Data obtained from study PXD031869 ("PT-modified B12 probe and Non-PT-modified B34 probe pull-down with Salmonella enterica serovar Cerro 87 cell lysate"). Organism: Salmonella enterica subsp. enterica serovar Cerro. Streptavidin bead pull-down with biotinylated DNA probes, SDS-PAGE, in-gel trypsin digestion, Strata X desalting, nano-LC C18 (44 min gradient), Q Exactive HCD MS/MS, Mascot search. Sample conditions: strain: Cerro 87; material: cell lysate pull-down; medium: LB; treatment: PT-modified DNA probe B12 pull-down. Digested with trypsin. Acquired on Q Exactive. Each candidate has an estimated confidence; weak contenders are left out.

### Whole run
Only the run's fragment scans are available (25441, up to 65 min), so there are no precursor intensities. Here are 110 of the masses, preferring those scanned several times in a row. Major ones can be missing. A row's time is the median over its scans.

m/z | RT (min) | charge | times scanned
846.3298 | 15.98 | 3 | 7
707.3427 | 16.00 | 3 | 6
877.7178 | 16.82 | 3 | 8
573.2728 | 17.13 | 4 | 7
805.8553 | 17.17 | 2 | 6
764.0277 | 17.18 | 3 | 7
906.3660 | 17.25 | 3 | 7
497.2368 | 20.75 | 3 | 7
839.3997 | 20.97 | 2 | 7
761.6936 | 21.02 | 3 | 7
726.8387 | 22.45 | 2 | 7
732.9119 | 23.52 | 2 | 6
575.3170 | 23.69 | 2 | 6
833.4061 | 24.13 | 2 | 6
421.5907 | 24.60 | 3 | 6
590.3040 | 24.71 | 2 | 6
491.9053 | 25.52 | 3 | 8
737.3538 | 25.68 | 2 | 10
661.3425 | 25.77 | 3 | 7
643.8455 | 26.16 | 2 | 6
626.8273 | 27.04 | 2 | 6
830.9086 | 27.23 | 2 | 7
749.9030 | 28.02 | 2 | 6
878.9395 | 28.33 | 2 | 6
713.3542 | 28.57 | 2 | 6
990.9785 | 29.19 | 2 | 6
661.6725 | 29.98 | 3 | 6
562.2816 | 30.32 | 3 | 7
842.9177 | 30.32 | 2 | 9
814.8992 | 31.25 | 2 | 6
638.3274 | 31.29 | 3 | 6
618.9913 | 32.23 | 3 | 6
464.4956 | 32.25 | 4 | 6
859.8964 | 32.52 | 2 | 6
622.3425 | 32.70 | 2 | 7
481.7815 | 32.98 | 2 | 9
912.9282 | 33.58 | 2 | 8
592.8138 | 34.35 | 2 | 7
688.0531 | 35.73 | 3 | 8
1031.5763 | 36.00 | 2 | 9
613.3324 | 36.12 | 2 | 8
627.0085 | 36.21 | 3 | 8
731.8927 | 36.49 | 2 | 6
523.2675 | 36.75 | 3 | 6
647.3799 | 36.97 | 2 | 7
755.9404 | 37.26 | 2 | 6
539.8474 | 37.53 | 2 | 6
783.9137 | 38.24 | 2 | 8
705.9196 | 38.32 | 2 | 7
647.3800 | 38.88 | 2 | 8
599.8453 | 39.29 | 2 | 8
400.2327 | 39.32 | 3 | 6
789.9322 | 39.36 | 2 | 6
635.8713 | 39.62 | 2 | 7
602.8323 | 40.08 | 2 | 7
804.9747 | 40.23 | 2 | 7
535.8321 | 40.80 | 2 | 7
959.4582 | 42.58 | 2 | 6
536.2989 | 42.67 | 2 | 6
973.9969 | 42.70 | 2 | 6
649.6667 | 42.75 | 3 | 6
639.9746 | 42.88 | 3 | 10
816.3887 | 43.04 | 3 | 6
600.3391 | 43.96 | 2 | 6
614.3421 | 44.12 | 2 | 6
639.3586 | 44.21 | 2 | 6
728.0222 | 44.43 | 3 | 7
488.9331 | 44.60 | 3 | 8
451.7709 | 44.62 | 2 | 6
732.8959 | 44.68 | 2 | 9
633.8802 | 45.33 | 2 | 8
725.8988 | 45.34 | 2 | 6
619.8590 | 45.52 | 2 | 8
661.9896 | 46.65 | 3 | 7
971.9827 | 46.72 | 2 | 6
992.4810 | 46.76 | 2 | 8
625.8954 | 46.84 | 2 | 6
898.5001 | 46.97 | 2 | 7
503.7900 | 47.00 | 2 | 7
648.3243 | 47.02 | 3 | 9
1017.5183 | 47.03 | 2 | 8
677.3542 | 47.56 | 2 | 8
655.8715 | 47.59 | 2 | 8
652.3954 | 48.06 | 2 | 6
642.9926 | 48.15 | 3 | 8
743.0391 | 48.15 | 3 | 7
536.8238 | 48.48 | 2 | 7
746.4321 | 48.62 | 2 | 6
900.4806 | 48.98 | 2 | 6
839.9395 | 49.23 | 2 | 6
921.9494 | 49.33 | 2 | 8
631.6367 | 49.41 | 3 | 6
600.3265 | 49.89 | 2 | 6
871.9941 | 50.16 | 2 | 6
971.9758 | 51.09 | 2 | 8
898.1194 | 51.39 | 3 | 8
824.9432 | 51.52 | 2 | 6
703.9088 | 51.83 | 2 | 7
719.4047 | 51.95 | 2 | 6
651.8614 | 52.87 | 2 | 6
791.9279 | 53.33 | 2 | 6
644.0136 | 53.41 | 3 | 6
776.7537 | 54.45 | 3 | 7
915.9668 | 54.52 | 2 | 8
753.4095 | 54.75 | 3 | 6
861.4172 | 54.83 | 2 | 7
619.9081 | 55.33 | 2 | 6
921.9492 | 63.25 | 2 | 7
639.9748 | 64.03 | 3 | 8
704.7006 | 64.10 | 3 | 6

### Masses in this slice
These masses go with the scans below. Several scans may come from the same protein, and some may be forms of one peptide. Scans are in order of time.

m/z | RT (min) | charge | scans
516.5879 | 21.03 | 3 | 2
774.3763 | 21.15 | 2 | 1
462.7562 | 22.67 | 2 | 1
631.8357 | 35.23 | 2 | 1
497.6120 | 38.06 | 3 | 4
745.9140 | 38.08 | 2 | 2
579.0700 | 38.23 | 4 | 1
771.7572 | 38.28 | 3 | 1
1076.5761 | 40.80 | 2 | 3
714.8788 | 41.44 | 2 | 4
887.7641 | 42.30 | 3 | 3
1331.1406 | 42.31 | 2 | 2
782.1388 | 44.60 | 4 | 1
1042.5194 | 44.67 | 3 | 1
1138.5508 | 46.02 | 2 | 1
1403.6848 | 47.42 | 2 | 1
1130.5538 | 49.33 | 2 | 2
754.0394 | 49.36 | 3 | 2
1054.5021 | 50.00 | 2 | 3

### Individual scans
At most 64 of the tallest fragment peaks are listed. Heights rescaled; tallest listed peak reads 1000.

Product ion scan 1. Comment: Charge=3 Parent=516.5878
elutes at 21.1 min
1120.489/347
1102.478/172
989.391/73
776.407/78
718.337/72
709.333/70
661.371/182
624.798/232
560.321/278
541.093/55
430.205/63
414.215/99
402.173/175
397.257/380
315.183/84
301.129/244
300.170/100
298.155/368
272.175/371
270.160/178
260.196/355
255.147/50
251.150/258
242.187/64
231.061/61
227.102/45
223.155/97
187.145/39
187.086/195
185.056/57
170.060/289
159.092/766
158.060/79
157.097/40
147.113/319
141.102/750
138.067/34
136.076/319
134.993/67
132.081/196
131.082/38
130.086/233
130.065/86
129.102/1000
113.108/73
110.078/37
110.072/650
Fragment annotation: 147.113 y1 +K, 260.196 y2 +L, 397.257 y3 +H, 560.321 y4 +Y, 661.371 y5 +T, 1120.489 y9, 624.798 y10 2+ +K, 300.170 b2 +LW, 129.102 y1-H2O, 130.086 y1-NH3, 242.187 y2-H2O, 1102.478 y9-H2O, 709.333 y11-NH3 2+, 272.175 a2, 223.155 HL-CO internal, 231.061 DD internal, 251.150 HL internal, 301.129 YH internal, 315.183 WK internal, 414.215 YHL internal, 110.072 imm(H), 136.076 imm(Y), 159.092 imm(W)
Candidate peptides:
  LWKDDDNTYHLK (confidence 0.98)

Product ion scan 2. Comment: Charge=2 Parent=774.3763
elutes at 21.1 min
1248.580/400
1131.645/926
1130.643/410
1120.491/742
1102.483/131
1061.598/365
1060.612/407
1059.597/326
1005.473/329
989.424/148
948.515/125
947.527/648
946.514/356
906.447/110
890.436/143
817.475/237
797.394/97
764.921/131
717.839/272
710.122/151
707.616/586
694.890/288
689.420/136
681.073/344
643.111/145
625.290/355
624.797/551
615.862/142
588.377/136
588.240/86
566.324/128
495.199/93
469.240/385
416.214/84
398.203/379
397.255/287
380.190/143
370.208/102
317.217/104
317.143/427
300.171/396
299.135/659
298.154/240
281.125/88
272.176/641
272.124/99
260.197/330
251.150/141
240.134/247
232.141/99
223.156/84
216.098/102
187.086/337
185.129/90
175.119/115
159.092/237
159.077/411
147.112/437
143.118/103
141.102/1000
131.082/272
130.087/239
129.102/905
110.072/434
Same neutral mass as scan 1, at another charge and at about the same time. Shared peaks include that scan's b2, y1, y2, y3, y9 and y10 2+.
Fragment annotation: 147.112 y1 +K, 260.197 y2 +L, 397.255 y3 +H, 890.436 y7, 1005.473 y8 +D, 1120.491 y9 +D, 1248.580 y10 +K, 624.797 y10 2+, 717.839 y11 2+ +W, 300.171 b2 +LW, 129.102 y1-H2O, 130.087 y1-NH3, 1102.483 y9-H2O, 272.176 a2, 110.072 imm(H), 159.092 imm(W)
Candidate peptides:
  LWKDDDNTYHLK (confidence 0.99)

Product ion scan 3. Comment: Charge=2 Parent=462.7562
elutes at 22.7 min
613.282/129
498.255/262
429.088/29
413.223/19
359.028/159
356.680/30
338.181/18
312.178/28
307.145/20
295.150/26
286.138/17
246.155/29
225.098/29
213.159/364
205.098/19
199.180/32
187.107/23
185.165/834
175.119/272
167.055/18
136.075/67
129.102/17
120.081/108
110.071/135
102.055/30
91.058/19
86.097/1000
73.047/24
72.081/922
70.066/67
Fragment annotation: 175.119 y1 +R, 312.178 y2 +H, 498.255 y3 +W, 613.282 y4 +D, 307.145 y4 2+, 356.680 y5 2+ +V, 413.223 y6 2+ +L, 213.159 b2 +VL, 295.150 y2-NH3, 185.165 a2, 72.081 imm(V), 86.097 imm(L/I), 110.071 imm(H)
Candidate peptides:
  VLVDWHR (confidence 0.99)

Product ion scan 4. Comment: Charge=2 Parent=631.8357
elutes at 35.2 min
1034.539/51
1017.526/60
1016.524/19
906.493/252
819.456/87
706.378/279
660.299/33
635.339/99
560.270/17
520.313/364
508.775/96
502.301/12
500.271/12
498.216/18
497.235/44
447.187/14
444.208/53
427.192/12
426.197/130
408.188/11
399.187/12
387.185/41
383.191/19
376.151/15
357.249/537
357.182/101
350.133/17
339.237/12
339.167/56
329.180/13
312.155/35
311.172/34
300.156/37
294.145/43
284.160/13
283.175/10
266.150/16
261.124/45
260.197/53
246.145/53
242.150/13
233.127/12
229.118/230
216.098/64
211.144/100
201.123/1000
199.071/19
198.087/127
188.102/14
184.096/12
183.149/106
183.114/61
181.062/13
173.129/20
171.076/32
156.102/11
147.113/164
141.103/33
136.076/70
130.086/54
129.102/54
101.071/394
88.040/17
Fragment annotation: 147.113 y1 +K, 260.197 y2 +I, 357.249 y3 +P, 520.313 y4 +Y, 635.339 y5 +D, 706.378 y6 +A, 819.456 y7 +I, 906.493 y8 +S, 229.118 b2 +DL, 444.208 b4 +QS, 129.102 y1-H2O, 130.086 y1-NH3, 339.237 y3-H2O, 502.301 y4-H2O, 1017.526 y9-NH3, 508.775 y9-H2O 2+, 339.167 b3-H2O, 426.197 b4-H2O, 88.040 a1, 201.123 a2, 329.180 a3, 183.149 PI-CO internal, 188.102 QS-CO internal, 198.087 QS-H2O internal, 211.144 PI internal, 216.098 QS internal, 233.127 YP-CO internal, 242.150 LQ internal, 261.124 YP internal, 300.156 IAD internal, 350.133 ADY internal, 376.151 DYP internal, 387.185 SIAD internal, 447.187 ADYP internal, 101.071 imm(Q), 136.076 imm(Y)
Candidate peptides:
  DLQSIADYPIK (confidence 0.99)

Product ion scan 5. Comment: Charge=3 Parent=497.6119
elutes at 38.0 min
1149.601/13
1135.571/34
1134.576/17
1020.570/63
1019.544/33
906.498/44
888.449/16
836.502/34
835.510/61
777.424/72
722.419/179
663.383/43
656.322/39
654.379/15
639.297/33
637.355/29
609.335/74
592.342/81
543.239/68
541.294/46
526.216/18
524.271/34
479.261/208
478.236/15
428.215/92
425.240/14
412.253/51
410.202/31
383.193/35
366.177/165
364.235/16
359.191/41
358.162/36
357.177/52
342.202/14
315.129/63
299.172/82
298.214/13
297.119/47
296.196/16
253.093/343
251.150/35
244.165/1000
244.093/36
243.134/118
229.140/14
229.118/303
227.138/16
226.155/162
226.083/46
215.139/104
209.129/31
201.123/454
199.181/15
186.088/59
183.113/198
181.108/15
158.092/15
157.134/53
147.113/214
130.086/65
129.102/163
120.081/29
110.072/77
Fragment annotation: 147.113 y1 +K, 244.165 y2 +P, 359.191 y3 +D, 609.335 y5 +IH, 722.419 y6 +L, 835.510 y7 +I, 229.118 b2 +LD, 342.202 b3 +L, 656.322 b6 +ENA, 129.102 y1-H2O, 130.086 y1-NH3, 226.155 y2-H2O, 227.138 y2-NH3, 478.236 y4-H2O, 639.297 b6-NH3, 201.123 a2, 158.092 NA-CO internal, 186.088 NA internal, 215.139 LE-CO internal, 226.083 EN-H2O internal, 243.134 LE internal, 244.093 EN internal, 251.150 IH internal, 253.093 HD internal, 297.119 ENA-H2O internal, 298.214 AIL internal, 299.172 NAI internal, 315.129 ENA internal, 357.177 LEN internal, 358.162 DLE internal, 364.235 LIH internal, 366.177 IHD internal, 412.253 NAIL internal, 428.215 LENA internal, 479.261 LIHD internal, 110.072 imm(H)
Candidate peptides:
  LDLENAILIHDPK (confidence 0.99)

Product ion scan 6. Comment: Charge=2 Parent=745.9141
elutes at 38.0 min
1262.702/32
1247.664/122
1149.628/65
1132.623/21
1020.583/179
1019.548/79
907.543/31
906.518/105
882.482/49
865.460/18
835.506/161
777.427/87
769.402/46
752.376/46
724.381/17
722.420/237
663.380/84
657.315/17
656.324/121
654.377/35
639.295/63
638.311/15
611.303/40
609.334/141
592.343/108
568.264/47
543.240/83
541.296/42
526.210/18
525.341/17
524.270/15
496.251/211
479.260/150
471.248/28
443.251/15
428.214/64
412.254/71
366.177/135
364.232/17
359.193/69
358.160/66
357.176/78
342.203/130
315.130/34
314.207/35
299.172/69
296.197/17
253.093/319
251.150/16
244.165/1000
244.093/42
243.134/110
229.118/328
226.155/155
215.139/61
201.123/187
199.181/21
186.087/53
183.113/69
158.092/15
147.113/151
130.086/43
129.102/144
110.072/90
Same neutral mass as scan 5, at another charge and at about the same time. Recurring here: scan 5's b3, b6, y1, y2, y3, y5, y6 and y7.
Fragment annotation: 147.113 y1 +K, 244.165 y2 +P, 359.193 y3 +D, 496.251 y4 +H, 609.334 y5 +I, 722.420 y6 +L, 835.506 y7 +I, 1020.583 y9 +NA, 1149.628 y10 +E, 1262.702 y11 +L, 229.118 b2 +LD, 342.203 b3 +L, 471.248 b4 +E, 656.324 b6 +NA, 769.402 b7 +I, 1132.623 b10 +LIH, 1247.664 b11 +D, 129.102 y1-H2O, 130.086 y1-NH3, 226.155 y2-H2O, 568.264 b5-NH3, 638.311 b6-H2O, 639.295 b6-NH3, 752.376 b7-NH3, 865.460 b8-NH3, 201.123 a2, 314.207 a3, 443.251 a4, 158.092 NA-CO internal, 186.087 NA internal, 215.139 LE-CO internal, 243.134 LE internal, 244.093 EN internal, 251.150 IH internal, 253.093 HD internal, 299.172 NAI internal, 315.130 ENA internal, 357.176 LEN internal, 358.160 DLE internal, 364.232 LIH internal, 366.177 IHD internal, 412.254 NAIL internal, 428.214 LENA internal, 479.260 LIHD internal, 110.072 imm(H)
Candidate peptides:
  LDLENAILIHDPK (confidence 0.99)

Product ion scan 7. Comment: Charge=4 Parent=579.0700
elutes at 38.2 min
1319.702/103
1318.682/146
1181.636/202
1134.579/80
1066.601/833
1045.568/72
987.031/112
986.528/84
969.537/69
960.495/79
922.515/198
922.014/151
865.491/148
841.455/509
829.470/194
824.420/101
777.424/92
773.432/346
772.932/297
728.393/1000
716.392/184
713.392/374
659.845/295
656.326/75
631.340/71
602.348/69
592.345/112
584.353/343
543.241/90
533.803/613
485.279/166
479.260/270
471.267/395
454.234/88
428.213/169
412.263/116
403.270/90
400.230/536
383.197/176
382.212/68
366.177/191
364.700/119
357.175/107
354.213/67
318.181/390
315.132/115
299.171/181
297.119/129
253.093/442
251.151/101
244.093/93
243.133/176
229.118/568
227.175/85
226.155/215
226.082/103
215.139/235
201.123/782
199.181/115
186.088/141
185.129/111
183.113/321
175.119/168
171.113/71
Against scan 5, this peptide measures about 822.44 Da heavier. Shared peaks include that scan's b2 and b6. Moved by the same mass: that scan's y1 to 969.537 (y8 here), y2 to 1066.601 (y9 here), y3 to 1181.636 (y10 here).
Fragment annotation: 175.119 y1 +R, 400.230 y3 +PQ, 471.267 y4 +A, 584.353 y5 +L, 713.392 y6 +E, 841.455 y7 +Q, 969.537 y8 +K, 485.279 y8 2+, 1066.601 y9 +P, 533.803 y9 2+, 1181.636 y10 +D, 1318.682 y11 +H, 659.845 y11 2+, 716.392 y12 2+ +I, 772.932 y13 2+ +L, 829.470 y14 2+ +I, 986.528 y17 2+ +ENA, 229.118 b2 +LD, 656.326 b6, 922.014 b16 2+, 383.197 y3-NH3, 454.234 y4-NH3, 824.420 y7-NH3, 728.393 b13-NH3 2+, 201.123 a2, 185.129 AI internal, 186.088 NA internal, 199.181 IL-CO internal, 215.139 LE-CO internal, 226.082 EN-H2O internal, 226.155 PK internal, 227.175 IL internal, 243.133 LE internal, 244.093 EN internal, 251.151 IH internal, 253.093 HD internal, 297.119 ENA-H2O internal, 299.171 NAI internal, 315.132 ENA internal, 354.213 PKQ internal, 357.175 LEN internal, 366.177 IHD internal, 428.213 LENA internal, 479.260 LIHD internal, 773.432 y13 2+ M+1, 922.515 b16 2+ M+1, 987.031 y17 2+ M+1
Candidate peptides:
  LDLENAILIHDPKQELAPQR (confidence 0.99)

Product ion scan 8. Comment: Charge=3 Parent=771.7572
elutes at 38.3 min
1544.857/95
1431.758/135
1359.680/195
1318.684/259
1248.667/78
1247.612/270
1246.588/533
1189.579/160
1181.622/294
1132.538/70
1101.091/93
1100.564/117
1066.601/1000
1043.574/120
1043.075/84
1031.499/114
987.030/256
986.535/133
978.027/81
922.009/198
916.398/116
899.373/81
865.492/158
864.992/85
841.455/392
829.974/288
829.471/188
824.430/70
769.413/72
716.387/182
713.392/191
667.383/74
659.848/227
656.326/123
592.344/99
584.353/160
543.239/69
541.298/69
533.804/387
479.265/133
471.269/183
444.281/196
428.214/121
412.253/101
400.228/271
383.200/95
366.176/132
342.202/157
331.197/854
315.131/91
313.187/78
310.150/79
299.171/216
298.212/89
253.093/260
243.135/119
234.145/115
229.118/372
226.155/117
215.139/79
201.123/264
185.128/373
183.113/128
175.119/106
Same neutral mass as scan 7, at another charge and at about the same time. The peaks in common include scan 7's y9, y9 2+, y10, y11, y11 2+, y12 2+, y14 2+ and y17 2+.
Fragment annotation: 175.119 y1 +R, 400.228 y3 +PQ, 471.269 y4 +A, 584.353 y5 +L, 713.392 y6 +E, 841.455 y7 +Q, 1066.601 y9 +PK, 533.804 y9 2+, 1181.622 y10 +D, 1318.684 y11 +H, 659.848 y11 2+, 1431.758 y12 +I, 716.387 y12 2+, 1544.857 y13 +L, 829.471 y14 2+ +I, 864.992 y15 2+ +A, 986.535 y17 2+ +EN, 1043.075 y18 2+ +L, 229.118 b2 +LD, 342.202 b3 +L, 656.326 b6 +ENA, 769.413 b7 +I, 922.009 b16 2+, 383.200 y3-NH3, 824.430 y7-NH3, 978.027 y17-NH3 2+, 201.123 a2, 185.128 AI internal, 215.139 LE-CO internal, 226.155 PK internal, 243.135 LE internal, 253.093 HD internal, 298.212 AIL internal, 299.171 NAI internal, 315.131 ENA internal, 366.176 IHD internal, 412.253 NAIL internal, 428.214 LENA internal, 479.265 LIHD internal, 829.974 y14 2+ M+1, 865.492 y15 2+ M+1, 987.030 y17 2+ M+1, 1043.574 y18 2+ M+1
Candidate peptides:
  LDLENAILIHDPKQELAPQR (confidence 0.99)

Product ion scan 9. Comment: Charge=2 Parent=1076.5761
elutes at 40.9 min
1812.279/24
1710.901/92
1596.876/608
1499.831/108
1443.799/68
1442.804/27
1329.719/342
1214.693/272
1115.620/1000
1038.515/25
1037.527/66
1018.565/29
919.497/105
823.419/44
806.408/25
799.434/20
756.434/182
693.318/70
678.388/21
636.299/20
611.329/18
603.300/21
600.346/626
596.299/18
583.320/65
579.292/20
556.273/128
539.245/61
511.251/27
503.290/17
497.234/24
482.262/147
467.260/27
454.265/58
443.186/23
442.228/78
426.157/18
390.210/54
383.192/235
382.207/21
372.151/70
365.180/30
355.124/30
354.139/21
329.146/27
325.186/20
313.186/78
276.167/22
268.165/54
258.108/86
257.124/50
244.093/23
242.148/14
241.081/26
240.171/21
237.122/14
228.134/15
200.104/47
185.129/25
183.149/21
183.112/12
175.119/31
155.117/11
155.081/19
Fragment annotation: 175.119 y1 +R, 276.167 y2 +T, 390.210 y3 +N, 503.290 y4 +I, 600.346 y5 +P, 756.434 y7 +GV, 919.497 y8 +Y, 1018.565 y9 +V, 1115.620 y10 +P, 1214.693 y11 +V, 1329.719 y12 +D, 1442.804 y13 +I, 1499.831 y14 +G, 1596.876 y15 +P, 1710.901 y16 +N, 185.129 b2 +LA, 313.186 b3 +Q, 442.228 b4 +E, 556.273 b5 +N, 823.419 b8 +PGI, 1037.527 b10 +DV, 583.320 y5-NH3, 539.245 b5-NH3, 636.299 b6-NH3, 693.318 b7-NH3, 806.408 b8-NH3, 155.081 PG internal, 200.104 AQ internal, 228.134 IN internal, 244.093 EN internal, 258.108 QE internal, 268.165 PGI internal, 325.186 PIN internal, 329.146 AQE internal, 354.139 QEN-H2O internal, 372.151 QEN internal, 382.207 NPGI internal, 383.192 PGID internal, 443.186 AQEN internal, 482.262 PGIDV internal
Candidate peptides:
  LAQENPGIDVPVYGVPINTR (confidence 0.99)

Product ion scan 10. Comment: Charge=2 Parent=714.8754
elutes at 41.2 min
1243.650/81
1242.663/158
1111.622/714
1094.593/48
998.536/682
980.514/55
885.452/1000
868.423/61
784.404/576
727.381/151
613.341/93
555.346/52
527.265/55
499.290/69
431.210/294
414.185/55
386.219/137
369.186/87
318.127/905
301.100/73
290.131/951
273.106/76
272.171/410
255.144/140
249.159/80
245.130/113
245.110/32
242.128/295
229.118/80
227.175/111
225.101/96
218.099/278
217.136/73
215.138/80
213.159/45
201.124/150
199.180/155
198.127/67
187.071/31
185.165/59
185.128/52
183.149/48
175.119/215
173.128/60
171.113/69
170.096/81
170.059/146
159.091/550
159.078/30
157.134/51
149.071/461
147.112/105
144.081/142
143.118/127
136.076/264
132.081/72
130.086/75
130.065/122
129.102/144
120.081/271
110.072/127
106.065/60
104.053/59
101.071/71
Fragment annotation: 175.119 y1 +R, 272.171 y2 +P, 613.341 y5 +NLN, 727.381 y6 +N, 784.404 y7 +G, 885.452 y8 +T, 998.536 y9 +L, 1111.622 y10 +L, 1242.663 y11 +M, 318.127 b2 +WM, 431.210 b3 +L, 255.144 y2-NH3, 369.186 y3-NH3, 868.423 y8-NH3, 1094.593 y10-NH3, 290.131 a2, 159.078 TG internal, 199.180 LL-CO internal, 215.138 LT internal, 217.136 ML-CO internal, 227.175 LL internal, 245.130 ML internal, 104.053 imm(M), 159.091 imm(W)
Candidate peptides:
  WMLLTGNNLNPR (confidence 0.99)

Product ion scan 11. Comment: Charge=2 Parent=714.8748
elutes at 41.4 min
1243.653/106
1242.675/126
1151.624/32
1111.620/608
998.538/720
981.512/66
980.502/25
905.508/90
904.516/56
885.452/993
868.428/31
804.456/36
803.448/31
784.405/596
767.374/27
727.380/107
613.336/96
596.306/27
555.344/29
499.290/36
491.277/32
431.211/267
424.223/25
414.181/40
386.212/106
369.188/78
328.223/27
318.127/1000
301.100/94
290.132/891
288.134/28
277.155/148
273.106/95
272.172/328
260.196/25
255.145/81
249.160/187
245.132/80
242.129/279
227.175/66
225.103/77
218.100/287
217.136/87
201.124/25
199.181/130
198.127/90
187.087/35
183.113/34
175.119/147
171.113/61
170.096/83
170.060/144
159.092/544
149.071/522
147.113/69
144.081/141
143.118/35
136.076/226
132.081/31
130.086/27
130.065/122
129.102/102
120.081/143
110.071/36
The same precursor as scan 10 and at about the same time. The peaks in common include that scan's y1, y2, y5, y6, y7, y8, y9 and y10.
Fragment annotation: 175.119 y1 +R, 272.172 y2 +P, 386.212 y3 +N, 613.336 y5 +NL, 727.380 y6 +N, 784.405 y7 +G, 885.452 y8 +T, 998.538 y9 +L, 1111.620 y10 +L, 318.127 b2 +WM, 431.211 b3 +L, 255.145 y2-NH3, 369.188 y3-NH3, 767.374 y7-NH3, 868.428 y8-NH3, 981.512 y9-NH3, 290.132 a2, 199.181 LL-CO internal, 217.136 ML-CO internal, 227.175 LL internal, 245.132 ML internal, 328.223 LLT internal, 159.092 imm(W)
Candidate peptides:
  WMLLTGNNLNPR (confidence 0.99)

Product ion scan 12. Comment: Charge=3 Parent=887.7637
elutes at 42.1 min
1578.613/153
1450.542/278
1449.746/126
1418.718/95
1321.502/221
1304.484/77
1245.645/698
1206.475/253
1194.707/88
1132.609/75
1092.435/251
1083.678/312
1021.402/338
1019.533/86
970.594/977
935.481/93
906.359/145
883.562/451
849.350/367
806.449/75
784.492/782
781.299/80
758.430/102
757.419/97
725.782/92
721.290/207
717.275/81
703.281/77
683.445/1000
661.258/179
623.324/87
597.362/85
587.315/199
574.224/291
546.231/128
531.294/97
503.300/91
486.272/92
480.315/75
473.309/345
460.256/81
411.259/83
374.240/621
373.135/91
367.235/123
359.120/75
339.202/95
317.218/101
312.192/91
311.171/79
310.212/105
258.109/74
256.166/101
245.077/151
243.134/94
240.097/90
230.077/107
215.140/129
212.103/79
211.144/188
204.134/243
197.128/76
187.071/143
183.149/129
Fragment annotation: 204.134 y2 +GK, 317.218 y3 +L, 374.240 y4 +G, 473.309 y5 +V, 683.445 y7 +PL, 784.492 y8 +T, 883.562 y9 +V, 970.594 y10 +S, 1083.678 y11 +L, 187.071 b2 +DA, 574.224 b5 +SYH, 721.290 b6 +F, 849.350 b7 +Q, 1021.402 b9 +GD, 1092.435 b10 +A, 1206.475 b11 +N, 1321.502 b12 +D, 661.258 b12 2+, 1450.542 b13 +E, 725.782 b13 2+, 1578.613 b14 +Q, 1194.707 y12-NH3, 597.362 y12-H2O 2+, 703.281 b6-H2O, 1304.484 b12-NH3, 781.299 b14-NH3 2+, 546.231 a5, 183.149 PL-CO internal, 211.144 PL internal, 230.077 ND internal, 240.097 EQ-H2O internal, 245.077 DE internal, 258.109 EQ internal, 310.212 PLV internal, 312.192 TPL internal, 359.120 NDE internal, 367.235 PLVG internal, 373.135 DEQ internal, 411.259 VTPL internal, 480.315 PLVGL internal
Candidate peptides:
  DASYHFQGDANDEQLSVTPLVGLGK (confidence 0.99)

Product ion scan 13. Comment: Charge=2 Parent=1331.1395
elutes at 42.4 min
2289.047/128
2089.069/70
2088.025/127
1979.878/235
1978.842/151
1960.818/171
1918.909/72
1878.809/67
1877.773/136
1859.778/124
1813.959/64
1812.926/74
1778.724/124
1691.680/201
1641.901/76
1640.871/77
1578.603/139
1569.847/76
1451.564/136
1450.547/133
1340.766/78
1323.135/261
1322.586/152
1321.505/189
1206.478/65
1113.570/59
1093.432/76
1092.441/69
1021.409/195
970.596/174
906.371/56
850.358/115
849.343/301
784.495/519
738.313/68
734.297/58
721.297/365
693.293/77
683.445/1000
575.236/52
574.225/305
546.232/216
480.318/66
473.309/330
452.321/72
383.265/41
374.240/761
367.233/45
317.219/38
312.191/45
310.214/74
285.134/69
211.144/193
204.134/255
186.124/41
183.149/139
Same neutral mass as scan 12, at another charge and at about the same time. Recurring here: that scan's b14, y2, y3, y4, y5, y7, y8 and y10.
Fragment annotation: 204.134 y2 +GK, 317.219 y3 +L, 374.240 y4 +G, 473.309 y5 +V, 683.445 y7 +PL, 784.495 y8 +T, 970.596 y10 +SV, 1340.766 y13 +EQL, 1569.847 y15 +ND, 1640.871 y16 +A, 1812.926 y18 +GD, 2088.025 y20 +FQ, 574.225 b5, 721.297 b6 +F, 849.343 b7 +Q, 906.371 b8 +G, 1021.409 b9 +D, 1092.441 b10 +A, 1206.478 b11 +N, 1321.505 b12 +D, 1450.547 b13 +E, 1578.603 b14 +Q, 1691.680 b15 +L, 1778.724 b16 +S, 1877.773 b17 +V, 1978.842 b18 +T, 186.124 y2-H2O, 1859.778 b17-H2O, 1960.818 b18-H2O, 546.232 a5, 183.149 PL-CO internal, 211.144 PL internal, 285.134 HF internal, 310.214 PLV internal, 312.191 TPL internal, 367.233 PLVG internal, 383.265 LVGL internal, 480.318 PLVGL internal
Candidate peptides:
  DASYHFQGDANDEQLSVTPLVGLGK (confidence 0.99)

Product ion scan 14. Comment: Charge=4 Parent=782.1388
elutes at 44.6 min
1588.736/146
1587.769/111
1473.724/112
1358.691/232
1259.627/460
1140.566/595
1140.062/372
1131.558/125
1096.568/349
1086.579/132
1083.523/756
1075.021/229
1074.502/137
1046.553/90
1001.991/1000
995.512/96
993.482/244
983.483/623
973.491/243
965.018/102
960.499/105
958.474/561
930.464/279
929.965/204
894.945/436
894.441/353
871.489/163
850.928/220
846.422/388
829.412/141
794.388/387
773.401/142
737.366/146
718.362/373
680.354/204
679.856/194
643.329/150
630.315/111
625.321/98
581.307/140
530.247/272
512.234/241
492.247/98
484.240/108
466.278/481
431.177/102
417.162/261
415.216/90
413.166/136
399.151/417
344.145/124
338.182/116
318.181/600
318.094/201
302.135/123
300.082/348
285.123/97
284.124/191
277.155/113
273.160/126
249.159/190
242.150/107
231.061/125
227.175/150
Fragment annotation: 338.182 y2 +YR, 466.278 y3 +K, 581.307 y4 +D, 718.362 y5 +H, 846.422 y6 +Q, 983.483 y7 +H, 492.247 y7 2+, 1096.568 y8 +L, 1259.627 y9 +Y, 630.315 y9 2+, 1358.691 y10 +V, 679.856 y10 2+, 1473.724 y11 +D, 737.366 y11 2+, 1587.769 y12 +N, 794.388 y12 2+, 850.928 y13 2+ +L, 894.441 y14 2+ +S, 929.965 y15 2+ +A, 958.474 y16 2+ +G, 1001.991 y17 2+ +S, 1083.523 y18 2+ +Y, 1140.062 y19 2+ +L, 318.181 b3 +GFI, 960.499 b9, 1140.566 b21 2+, 993.482 y17-NH3 2+, 829.412 b8-H2O, 1131.558 b21-H2O 2+, 227.175 II internal, 231.061 DD internal, 249.159 LY-CO internal, 277.155 LY internal, 284.124 DSV-H2O internal, 300.082 DDS-H2O internal, 302.135 DSV internal, 318.094 DDS internal, 344.145 IDD internal, 415.216 DSVL internal, 417.162 DDSV internal, 431.177 IDDS internal, 680.354 y10 2+ M+1, 894.945 y14 2+ M+1, 930.464 y15 2+ M+1
Candidate peptides:
  GFIIDDSVLYSGASLNDVYLHQHDKYR (confidence 0.99)

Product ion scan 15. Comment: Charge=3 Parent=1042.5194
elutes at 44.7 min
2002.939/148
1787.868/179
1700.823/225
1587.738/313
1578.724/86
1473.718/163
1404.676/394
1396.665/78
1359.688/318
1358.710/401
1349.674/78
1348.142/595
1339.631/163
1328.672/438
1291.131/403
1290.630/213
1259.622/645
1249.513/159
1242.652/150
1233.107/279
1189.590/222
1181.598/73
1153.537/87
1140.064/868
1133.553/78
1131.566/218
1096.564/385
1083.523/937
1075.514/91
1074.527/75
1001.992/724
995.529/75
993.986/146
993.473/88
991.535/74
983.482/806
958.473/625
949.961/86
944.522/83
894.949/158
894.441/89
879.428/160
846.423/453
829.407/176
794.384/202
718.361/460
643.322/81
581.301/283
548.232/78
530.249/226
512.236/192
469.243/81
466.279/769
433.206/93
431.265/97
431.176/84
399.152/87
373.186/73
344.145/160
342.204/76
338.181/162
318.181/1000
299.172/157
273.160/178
Same neutral mass as scan 14, at another charge and at about the same time. The peaks in common include scan 14's y11, y12, y12 2+, y14 2+, y16 2+, y17 2+, y18 2+ and y19 2+.
Fragment annotation: 338.181 y2 +YR, 466.279 y3 +K, 581.301 y4 +D, 718.361 y5 +H, 846.423 y6 +Q, 983.482 y7 +H, 1096.564 y8 +L, 1259.622 y9 +Y, 1358.710 y10 +V, 1473.718 y11 +D, 1587.738 y12 +N, 794.384 y12 2+, 1700.823 y13 +L, 1787.868 y14 +S, 894.441 y14 2+, 958.473 y16 2+ +GA, 2002.939 y17 +S, 1001.992 y17 2+, 1083.523 y18 2+ +Y, 1140.064 y19 2+ +L, 1189.590 y20 2+ +V, 1233.107 y21 2+ +S, 1290.630 y22 2+ +D, 1348.142 y23 2+ +D, 1404.676 y24 2+ +I, 318.181 b3 +GFI, 431.265 b4 +I, 949.961 y16-NH3 2+, 993.473 y17-NH3 2+, 1074.527 y18-H2O 2+, 1339.631 y23-NH3 2+, 829.407 b8-H2O, 1131.566 b21-H2O 2+, 342.204 IID internal, 344.145 IDD internal, 431.176 IDDS internal, 894.949 y14 2+ M+1, 1291.131 y22 2+ M+1
Candidate peptides:
  GFIIDDSVLYSGASLNDVYLHQHDKYR (confidence 0.99)

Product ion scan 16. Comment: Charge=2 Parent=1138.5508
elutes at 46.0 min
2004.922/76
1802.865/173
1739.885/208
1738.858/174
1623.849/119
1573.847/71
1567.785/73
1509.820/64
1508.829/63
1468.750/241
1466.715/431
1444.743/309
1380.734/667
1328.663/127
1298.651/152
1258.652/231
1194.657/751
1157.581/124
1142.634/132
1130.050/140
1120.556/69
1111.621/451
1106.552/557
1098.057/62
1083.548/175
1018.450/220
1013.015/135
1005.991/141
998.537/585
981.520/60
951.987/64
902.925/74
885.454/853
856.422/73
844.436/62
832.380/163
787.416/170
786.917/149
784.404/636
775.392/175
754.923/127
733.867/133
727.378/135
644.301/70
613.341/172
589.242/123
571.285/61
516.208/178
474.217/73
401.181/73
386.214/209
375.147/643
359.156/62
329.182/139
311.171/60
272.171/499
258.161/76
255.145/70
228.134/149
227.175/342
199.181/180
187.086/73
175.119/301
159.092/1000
Relative to scan 10, this peptide measures about 847.35 Da heavier. Recurring here: scan 10's y1, y2, y5, y6, y7, y8, y9 and y10.
Fragment annotation: 175.119 y1 +R, 272.171 y2 +P, 386.214 y3 +N, 613.341 y5 +NL, 727.378 y6 +N, 784.404 y7 +G, 885.454 y8 +T, 998.537 y9 +L, 1111.621 y10 +L, 1258.652 y11 +M[Oxidation], 1444.743 y12 +W, 786.917 y13 2+ +K, 844.436 y14 2+ +D, 1802.865 y15 +D, 375.147 b3 +GMW, 474.217 b4 +V, 589.242 b5 +D, 1018.450 b8 +DKW, 2004.922 b17, 255.145 y2-NH3, 981.520 y9-NH3, 1194.657 y11-CH4SO, 1380.734 y12-CH4SO, 1508.829 y13-CH4SO, 754.923 y13-CH4SO 2+, 1623.849 y14-CH4SO, 1106.552 precursor-CH4SO 2+, 1130.050 precursor-NH3 2+, 199.181 LL-CO internal, 227.175 LL internal, 228.134 NL internal, 359.156 DDK internal, 401.181 WVD internal, 516.208 WVDD internal, 159.092 imm(W), 787.416 y13 2+ M+1, 1509.820 y13-CH4SO M+1
Candidate peptides:
  GMWVDDKWM[Oxidation]LLTGNNLNPR (confidence 0.99)

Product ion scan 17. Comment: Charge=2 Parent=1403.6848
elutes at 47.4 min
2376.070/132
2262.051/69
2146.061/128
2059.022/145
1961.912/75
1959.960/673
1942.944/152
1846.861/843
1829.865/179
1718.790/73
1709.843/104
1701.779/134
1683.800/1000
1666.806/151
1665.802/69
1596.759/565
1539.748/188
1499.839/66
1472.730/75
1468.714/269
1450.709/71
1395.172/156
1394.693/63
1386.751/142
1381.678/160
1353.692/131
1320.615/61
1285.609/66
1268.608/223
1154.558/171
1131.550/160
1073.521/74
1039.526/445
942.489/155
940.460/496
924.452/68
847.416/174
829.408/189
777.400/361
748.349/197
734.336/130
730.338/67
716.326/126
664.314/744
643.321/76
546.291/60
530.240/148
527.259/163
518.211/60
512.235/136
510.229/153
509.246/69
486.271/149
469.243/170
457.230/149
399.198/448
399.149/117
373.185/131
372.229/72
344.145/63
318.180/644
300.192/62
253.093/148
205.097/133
Relative to scan 14, this peptide measures about 319.17 Da lighter. The peaks in common include that scan's b3. Shifted by that mass: that scan's y5 to 399.198 (y3 here), y6 to 527.259 (y4 here), y7 to 664.314 (y5 here), y8 to 777.400 (y6 here), y9 to 940.460 (y7 here).
Fragment annotation: 399.198 y3 +HDK, 527.259 y4 +Q, 664.314 y5 +H, 777.400 y6 +L, 940.460 y7 +Y, 1039.526 y8 +V, 1154.558 y9 +D, 1268.608 y10 +N, 1381.678 y11 +L, 1468.714 y12 +S, 1539.748 y13 +A, 1596.759 y14 +G, 1683.800 y15 +S, 1846.861 y16 +Y, 1959.960 y17 +L, 2059.022 y18 +V, 2146.061 y19 +S, 1073.521 y19 2+, 205.097 b2 +GF, 318.180 b3 +I, 546.291 b5 +ID, 748.349 b7 +DS, 847.416 b8 +V, 509.246 y4-H2O, 510.229 y4-NH3, 1450.709 y12-H2O, 1665.802 y15-H2O, 1942.944 y17-NH3, 730.338 b7-H2O, 829.408 b8-H2O, 942.489 b9-H2O, 1131.550 b21-H2O 2+, 1394.693 precursor-H2O 2+, 1395.172 precursor-NH3 2+, 253.093 HD internal, 300.192 SVL internal, 344.145 IDD internal, 457.230 IIDD internal, 518.211 HQHD internal
Candidate peptides:
  GFIIDDSVLYSGASLNDVYLHQHDK (confidence 0.99)

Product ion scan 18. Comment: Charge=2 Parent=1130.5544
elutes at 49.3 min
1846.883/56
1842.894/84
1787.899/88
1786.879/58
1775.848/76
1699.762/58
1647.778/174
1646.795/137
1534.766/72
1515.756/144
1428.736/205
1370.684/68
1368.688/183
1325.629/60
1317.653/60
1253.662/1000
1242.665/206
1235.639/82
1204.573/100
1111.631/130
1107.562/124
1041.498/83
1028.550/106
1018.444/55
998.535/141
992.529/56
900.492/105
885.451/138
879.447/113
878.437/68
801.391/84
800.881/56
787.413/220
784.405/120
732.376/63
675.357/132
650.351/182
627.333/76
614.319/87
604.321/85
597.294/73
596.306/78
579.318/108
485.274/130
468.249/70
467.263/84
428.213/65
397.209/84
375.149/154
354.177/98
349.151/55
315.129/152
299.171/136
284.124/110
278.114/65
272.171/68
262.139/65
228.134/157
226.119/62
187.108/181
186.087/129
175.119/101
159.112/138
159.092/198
Compared with scan 16, this peptide measures about 15.99 Da lighter. Shared peaks include that scan's b3, b8, y1, y2, y7, y8, y9 and y10. Shifted by that mass: that scan's y11 to 1242.665, y12 to 1428.736, y15 to 1786.879.
Fragment annotation: 175.119 y1 +R, 272.171 y2 +P, 784.405 y7, 885.451 y8 +T, 998.535 y9 +L, 1111.631 y10 +L, 1242.665 y11 +M, 1428.736 y12 +W, 1786.879 y15 +DDK, 375.149 b3 +GMW, 1018.444 b8, 1647.778 b14, 596.306 y5-NH3, 159.092 imm(W)
Candidate peptides:
  GMWVDDKWMLLTGNNLNPR (confidence 0.99)

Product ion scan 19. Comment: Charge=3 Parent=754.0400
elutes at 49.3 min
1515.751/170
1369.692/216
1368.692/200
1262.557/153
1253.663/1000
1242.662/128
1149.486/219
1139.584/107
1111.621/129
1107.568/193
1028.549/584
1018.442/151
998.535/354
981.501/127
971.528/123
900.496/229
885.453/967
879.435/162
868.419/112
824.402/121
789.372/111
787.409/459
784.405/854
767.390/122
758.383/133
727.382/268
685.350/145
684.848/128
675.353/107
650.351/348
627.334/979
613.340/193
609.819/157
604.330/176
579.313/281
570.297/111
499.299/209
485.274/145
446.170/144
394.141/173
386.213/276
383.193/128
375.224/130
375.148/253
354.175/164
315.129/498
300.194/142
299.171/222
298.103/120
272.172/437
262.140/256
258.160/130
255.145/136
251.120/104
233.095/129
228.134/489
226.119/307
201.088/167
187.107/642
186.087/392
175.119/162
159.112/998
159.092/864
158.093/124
The same neutral mass as scan 18, at another charge and at about the same time. Shared peaks include scan 18's b8, y1, y2, y7, y8, y9, y10 and y11.
Fragment annotation: 175.119 y1 +R, 272.172 y2 +P, 386.213 y3 +N, 499.299 y4 +L, 613.340 y5 +N, 727.382 y6 +N, 784.405 y7 +G, 885.453 y8 +T, 998.535 y9 +L, 1111.621 y10 +L, 1242.662 y11 +M, 375.148 b3 +GMW, 1018.442 b8, 1149.486 b9 +M, 1262.557 b10 +L, 158.093 y1-NH3, 255.145 y2-NH3, 868.419 y8-NH3, 981.501 y9-NH3, 159.092 imm(W)
Candidate peptides:
  GMWVDDKWMLLTGNNLNPR (confidence 0.99)

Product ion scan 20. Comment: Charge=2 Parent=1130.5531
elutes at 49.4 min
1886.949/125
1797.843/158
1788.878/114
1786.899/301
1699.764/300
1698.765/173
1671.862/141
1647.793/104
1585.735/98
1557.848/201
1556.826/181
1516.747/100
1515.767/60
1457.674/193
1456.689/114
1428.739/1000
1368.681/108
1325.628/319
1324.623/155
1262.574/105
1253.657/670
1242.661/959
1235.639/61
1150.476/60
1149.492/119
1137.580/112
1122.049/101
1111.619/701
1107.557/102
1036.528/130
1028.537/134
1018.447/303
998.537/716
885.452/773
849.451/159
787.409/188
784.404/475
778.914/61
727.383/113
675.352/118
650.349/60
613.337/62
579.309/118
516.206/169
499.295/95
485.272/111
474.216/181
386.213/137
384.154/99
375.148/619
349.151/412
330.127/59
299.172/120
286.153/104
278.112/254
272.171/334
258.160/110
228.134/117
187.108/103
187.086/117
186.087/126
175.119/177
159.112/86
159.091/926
Same precursor as scan 18 and at about the same time. Shared peaks include scan 18's y2, y7, y8, y9, y10, y11, y12 and y15.
Fragment annotation: 175.119 y1 +R, 272.171 y2 +P, 386.213 y3 +N, 499.295 y4 +L, 613.337 y5 +N, 727.383 y6 +N, 784.404 y7 +G, 885.452 y8 +T, 998.537 y9 +L, 1111.619 y10 +L, 1242.661 y11 +M, 1428.739 y12 +W, 1556.826 y13 +K, 778.914 y13 2+, 1671.862 y14 +D, 1786.899 y15 +D, 1036.528 y17 2+ +WV, 375.148 b3 +GMW, 474.216 b4 +V, 1018.447 b8, 1149.492 b9 +M, 1262.574 b10 +L, 1122.049 precursor-NH3 2+, 228.134 NL internal, 258.160 WV-CO internal, 286.153 WV internal, 330.127 VDD internal, 516.206 WVDD internal, 159.091 imm(W)
Candidate peptides:
  GMWVDDKWMLLTGNNLNPR (confidence 0.99)

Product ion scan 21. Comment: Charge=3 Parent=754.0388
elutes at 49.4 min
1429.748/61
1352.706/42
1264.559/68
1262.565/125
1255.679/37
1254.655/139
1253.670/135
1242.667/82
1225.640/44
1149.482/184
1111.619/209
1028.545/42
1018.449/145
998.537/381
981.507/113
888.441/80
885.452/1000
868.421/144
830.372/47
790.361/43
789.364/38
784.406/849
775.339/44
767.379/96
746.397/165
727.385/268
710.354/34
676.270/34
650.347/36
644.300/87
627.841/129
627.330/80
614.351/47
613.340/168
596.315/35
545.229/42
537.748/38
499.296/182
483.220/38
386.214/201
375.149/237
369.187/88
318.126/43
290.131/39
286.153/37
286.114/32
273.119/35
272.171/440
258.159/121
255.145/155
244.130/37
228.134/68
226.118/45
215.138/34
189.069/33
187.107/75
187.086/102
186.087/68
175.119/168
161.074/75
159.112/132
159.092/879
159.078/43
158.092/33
The same neutral mass as scan 18, at another charge and at about the same time. Recurring here: scan 18's b8, y1, y2, y7, y8, y9, y10 and y11.
Fragment annotation: 175.119 y1 +R, 272.171 y2 +P, 386.214 y3 +N, 499.296 y4 +L, 613.340 y5 +N, 727.385 y6 +N, 784.406 y7 +G, 885.452 y8 +T, 998.537 y9 +L, 1111.619 y10 +L, 1242.667 y11 +M, 189.069 b2 +GM, 375.149 b3 +W, 1018.449 b8, 1149.482 b9 +M, 1262.565 b10 +L, 158.092 y1-NH3, 255.145 y2-NH3, 369.187 y3-NH3, 596.315 y5-NH3, 710.354 y6-NH3, 868.421 y8-NH3, 981.507 y9-NH3, 1225.640 y11-NH3, 161.074 a2, 159.078 TG internal, 215.138 LT internal, 228.134 NL internal, 244.130 DK internal, 258.159 WV-CO internal, 273.119 TGN internal, 286.114 GNN internal, 286.153 WV internal, 290.131 MW-CO internal, 318.126 MW internal, 159.092 imm(W)
Candidate peptides:
  GMWVDDKWMLLTGNNLNPR (confidence 0.99)

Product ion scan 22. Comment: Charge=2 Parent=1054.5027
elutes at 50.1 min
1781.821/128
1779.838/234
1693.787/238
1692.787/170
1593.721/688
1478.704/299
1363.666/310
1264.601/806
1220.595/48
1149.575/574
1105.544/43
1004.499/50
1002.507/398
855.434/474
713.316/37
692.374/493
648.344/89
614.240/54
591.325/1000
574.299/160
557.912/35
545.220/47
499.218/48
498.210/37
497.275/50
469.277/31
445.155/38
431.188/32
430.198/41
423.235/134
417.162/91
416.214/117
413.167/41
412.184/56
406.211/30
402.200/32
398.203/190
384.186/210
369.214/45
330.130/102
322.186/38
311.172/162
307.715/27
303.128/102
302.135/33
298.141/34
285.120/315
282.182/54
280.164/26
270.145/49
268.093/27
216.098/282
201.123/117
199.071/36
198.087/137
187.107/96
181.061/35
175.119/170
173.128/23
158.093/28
Fragment annotation: 175.119 y1 +R, 322.186 y2 +F, 423.235 y3 +T, 591.325 y5 +PA, 692.374 y6 +T, 855.434 y7 +Y, 1002.507 y8 +F, 1149.575 y9 +F, 1264.601 y10 +D, 1363.666 y11 +V, 1478.704 y12 +D, 1593.721 y13 +D, 1692.787 y14 +V, 1779.838 y15 +S, 201.123 b2 +IS, 416.214 b4 +QS, 158.093 y1-NH3, 406.211 y3-NH3, 574.299 y5-NH3, 311.172 b3-H2O, 398.203 b4-H2O, 497.275 b5-H2O, 173.128 a2, 187.107 SV internal, 198.087 SQ-H2O internal, 216.098 SQ internal, 270.145 TPA internal, 285.120 SQS-H2O internal, 302.135 SVD internal, 303.128 SQS internal, 330.130 VDD internal, 402.200 SQSV internal, 412.184 FYT internal, 417.162 SVDD internal, 445.155 DDVD internal, 1693.787 y14 M+1
Candidate peptides:
  ISQSVDDVDFFYTPATFR (confidence 0.99)

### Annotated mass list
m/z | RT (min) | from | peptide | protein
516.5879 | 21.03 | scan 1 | LWKDDDNTYHLK | pssA
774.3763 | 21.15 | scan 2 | LWKDDDNTYHLK | pssA
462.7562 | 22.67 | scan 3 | VLVDWHR | pssA
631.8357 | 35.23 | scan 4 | DLQSIADYPIK | pssA
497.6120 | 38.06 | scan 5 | LDLENAILIHDPK | pssA
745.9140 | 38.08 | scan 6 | LDLENAILIHDPK | pssA
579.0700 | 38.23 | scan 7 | LDLENAILIHDPKQELAPQR | pssA
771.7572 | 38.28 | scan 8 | LDLENAILIHDPKQELAPQR | pssA
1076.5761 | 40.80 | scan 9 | LAQENPGIDVPVYGVPINTR | pssA
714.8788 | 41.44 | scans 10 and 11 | WMLLTGNNLNPR | pssA
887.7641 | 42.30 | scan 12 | DASYHFQGDANDEQLSVTPLVGLGK | pssA
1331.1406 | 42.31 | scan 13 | DASYHFQGDANDEQLSVTPLVGLGK | pssA
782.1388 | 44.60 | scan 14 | GFIIDDSVLYSGASLNDVYLHQHDKYR | pssA
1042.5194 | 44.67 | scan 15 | GFIIDDSVLYSGASLNDVYLHQHDKYR | pssA
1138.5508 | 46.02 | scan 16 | GMWVDDKWM[Oxidation]LLTGNNLNPR | pssA
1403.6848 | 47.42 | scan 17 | GFIIDDSVLYSGASLNDVYLHQHDK | pssA
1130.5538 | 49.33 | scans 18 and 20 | GMWVDDKWMLLTGNNLNPR | pssA
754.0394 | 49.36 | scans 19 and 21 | GMWVDDKWMLLTGNNLNPR | pssA
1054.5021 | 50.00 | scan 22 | ISQSVDDVDFFYTPATFR | pssA

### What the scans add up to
- Scans 1, 2, 3, 4, 5, 6, 7, 8, 9, 10, 11, 12, 13, 14, 15, 16, 17, 18, 19, 20, 21 and 22: 12 peptides of CDP-diacylglycerol--serine O-phosphatidyltransferase (pssA, A0A2T9QD05). These scans cover residues 20-37, 85-91, 112-131, 141-167, 224-248, 348-378, 382-401 and 420-430 of its 451 residues.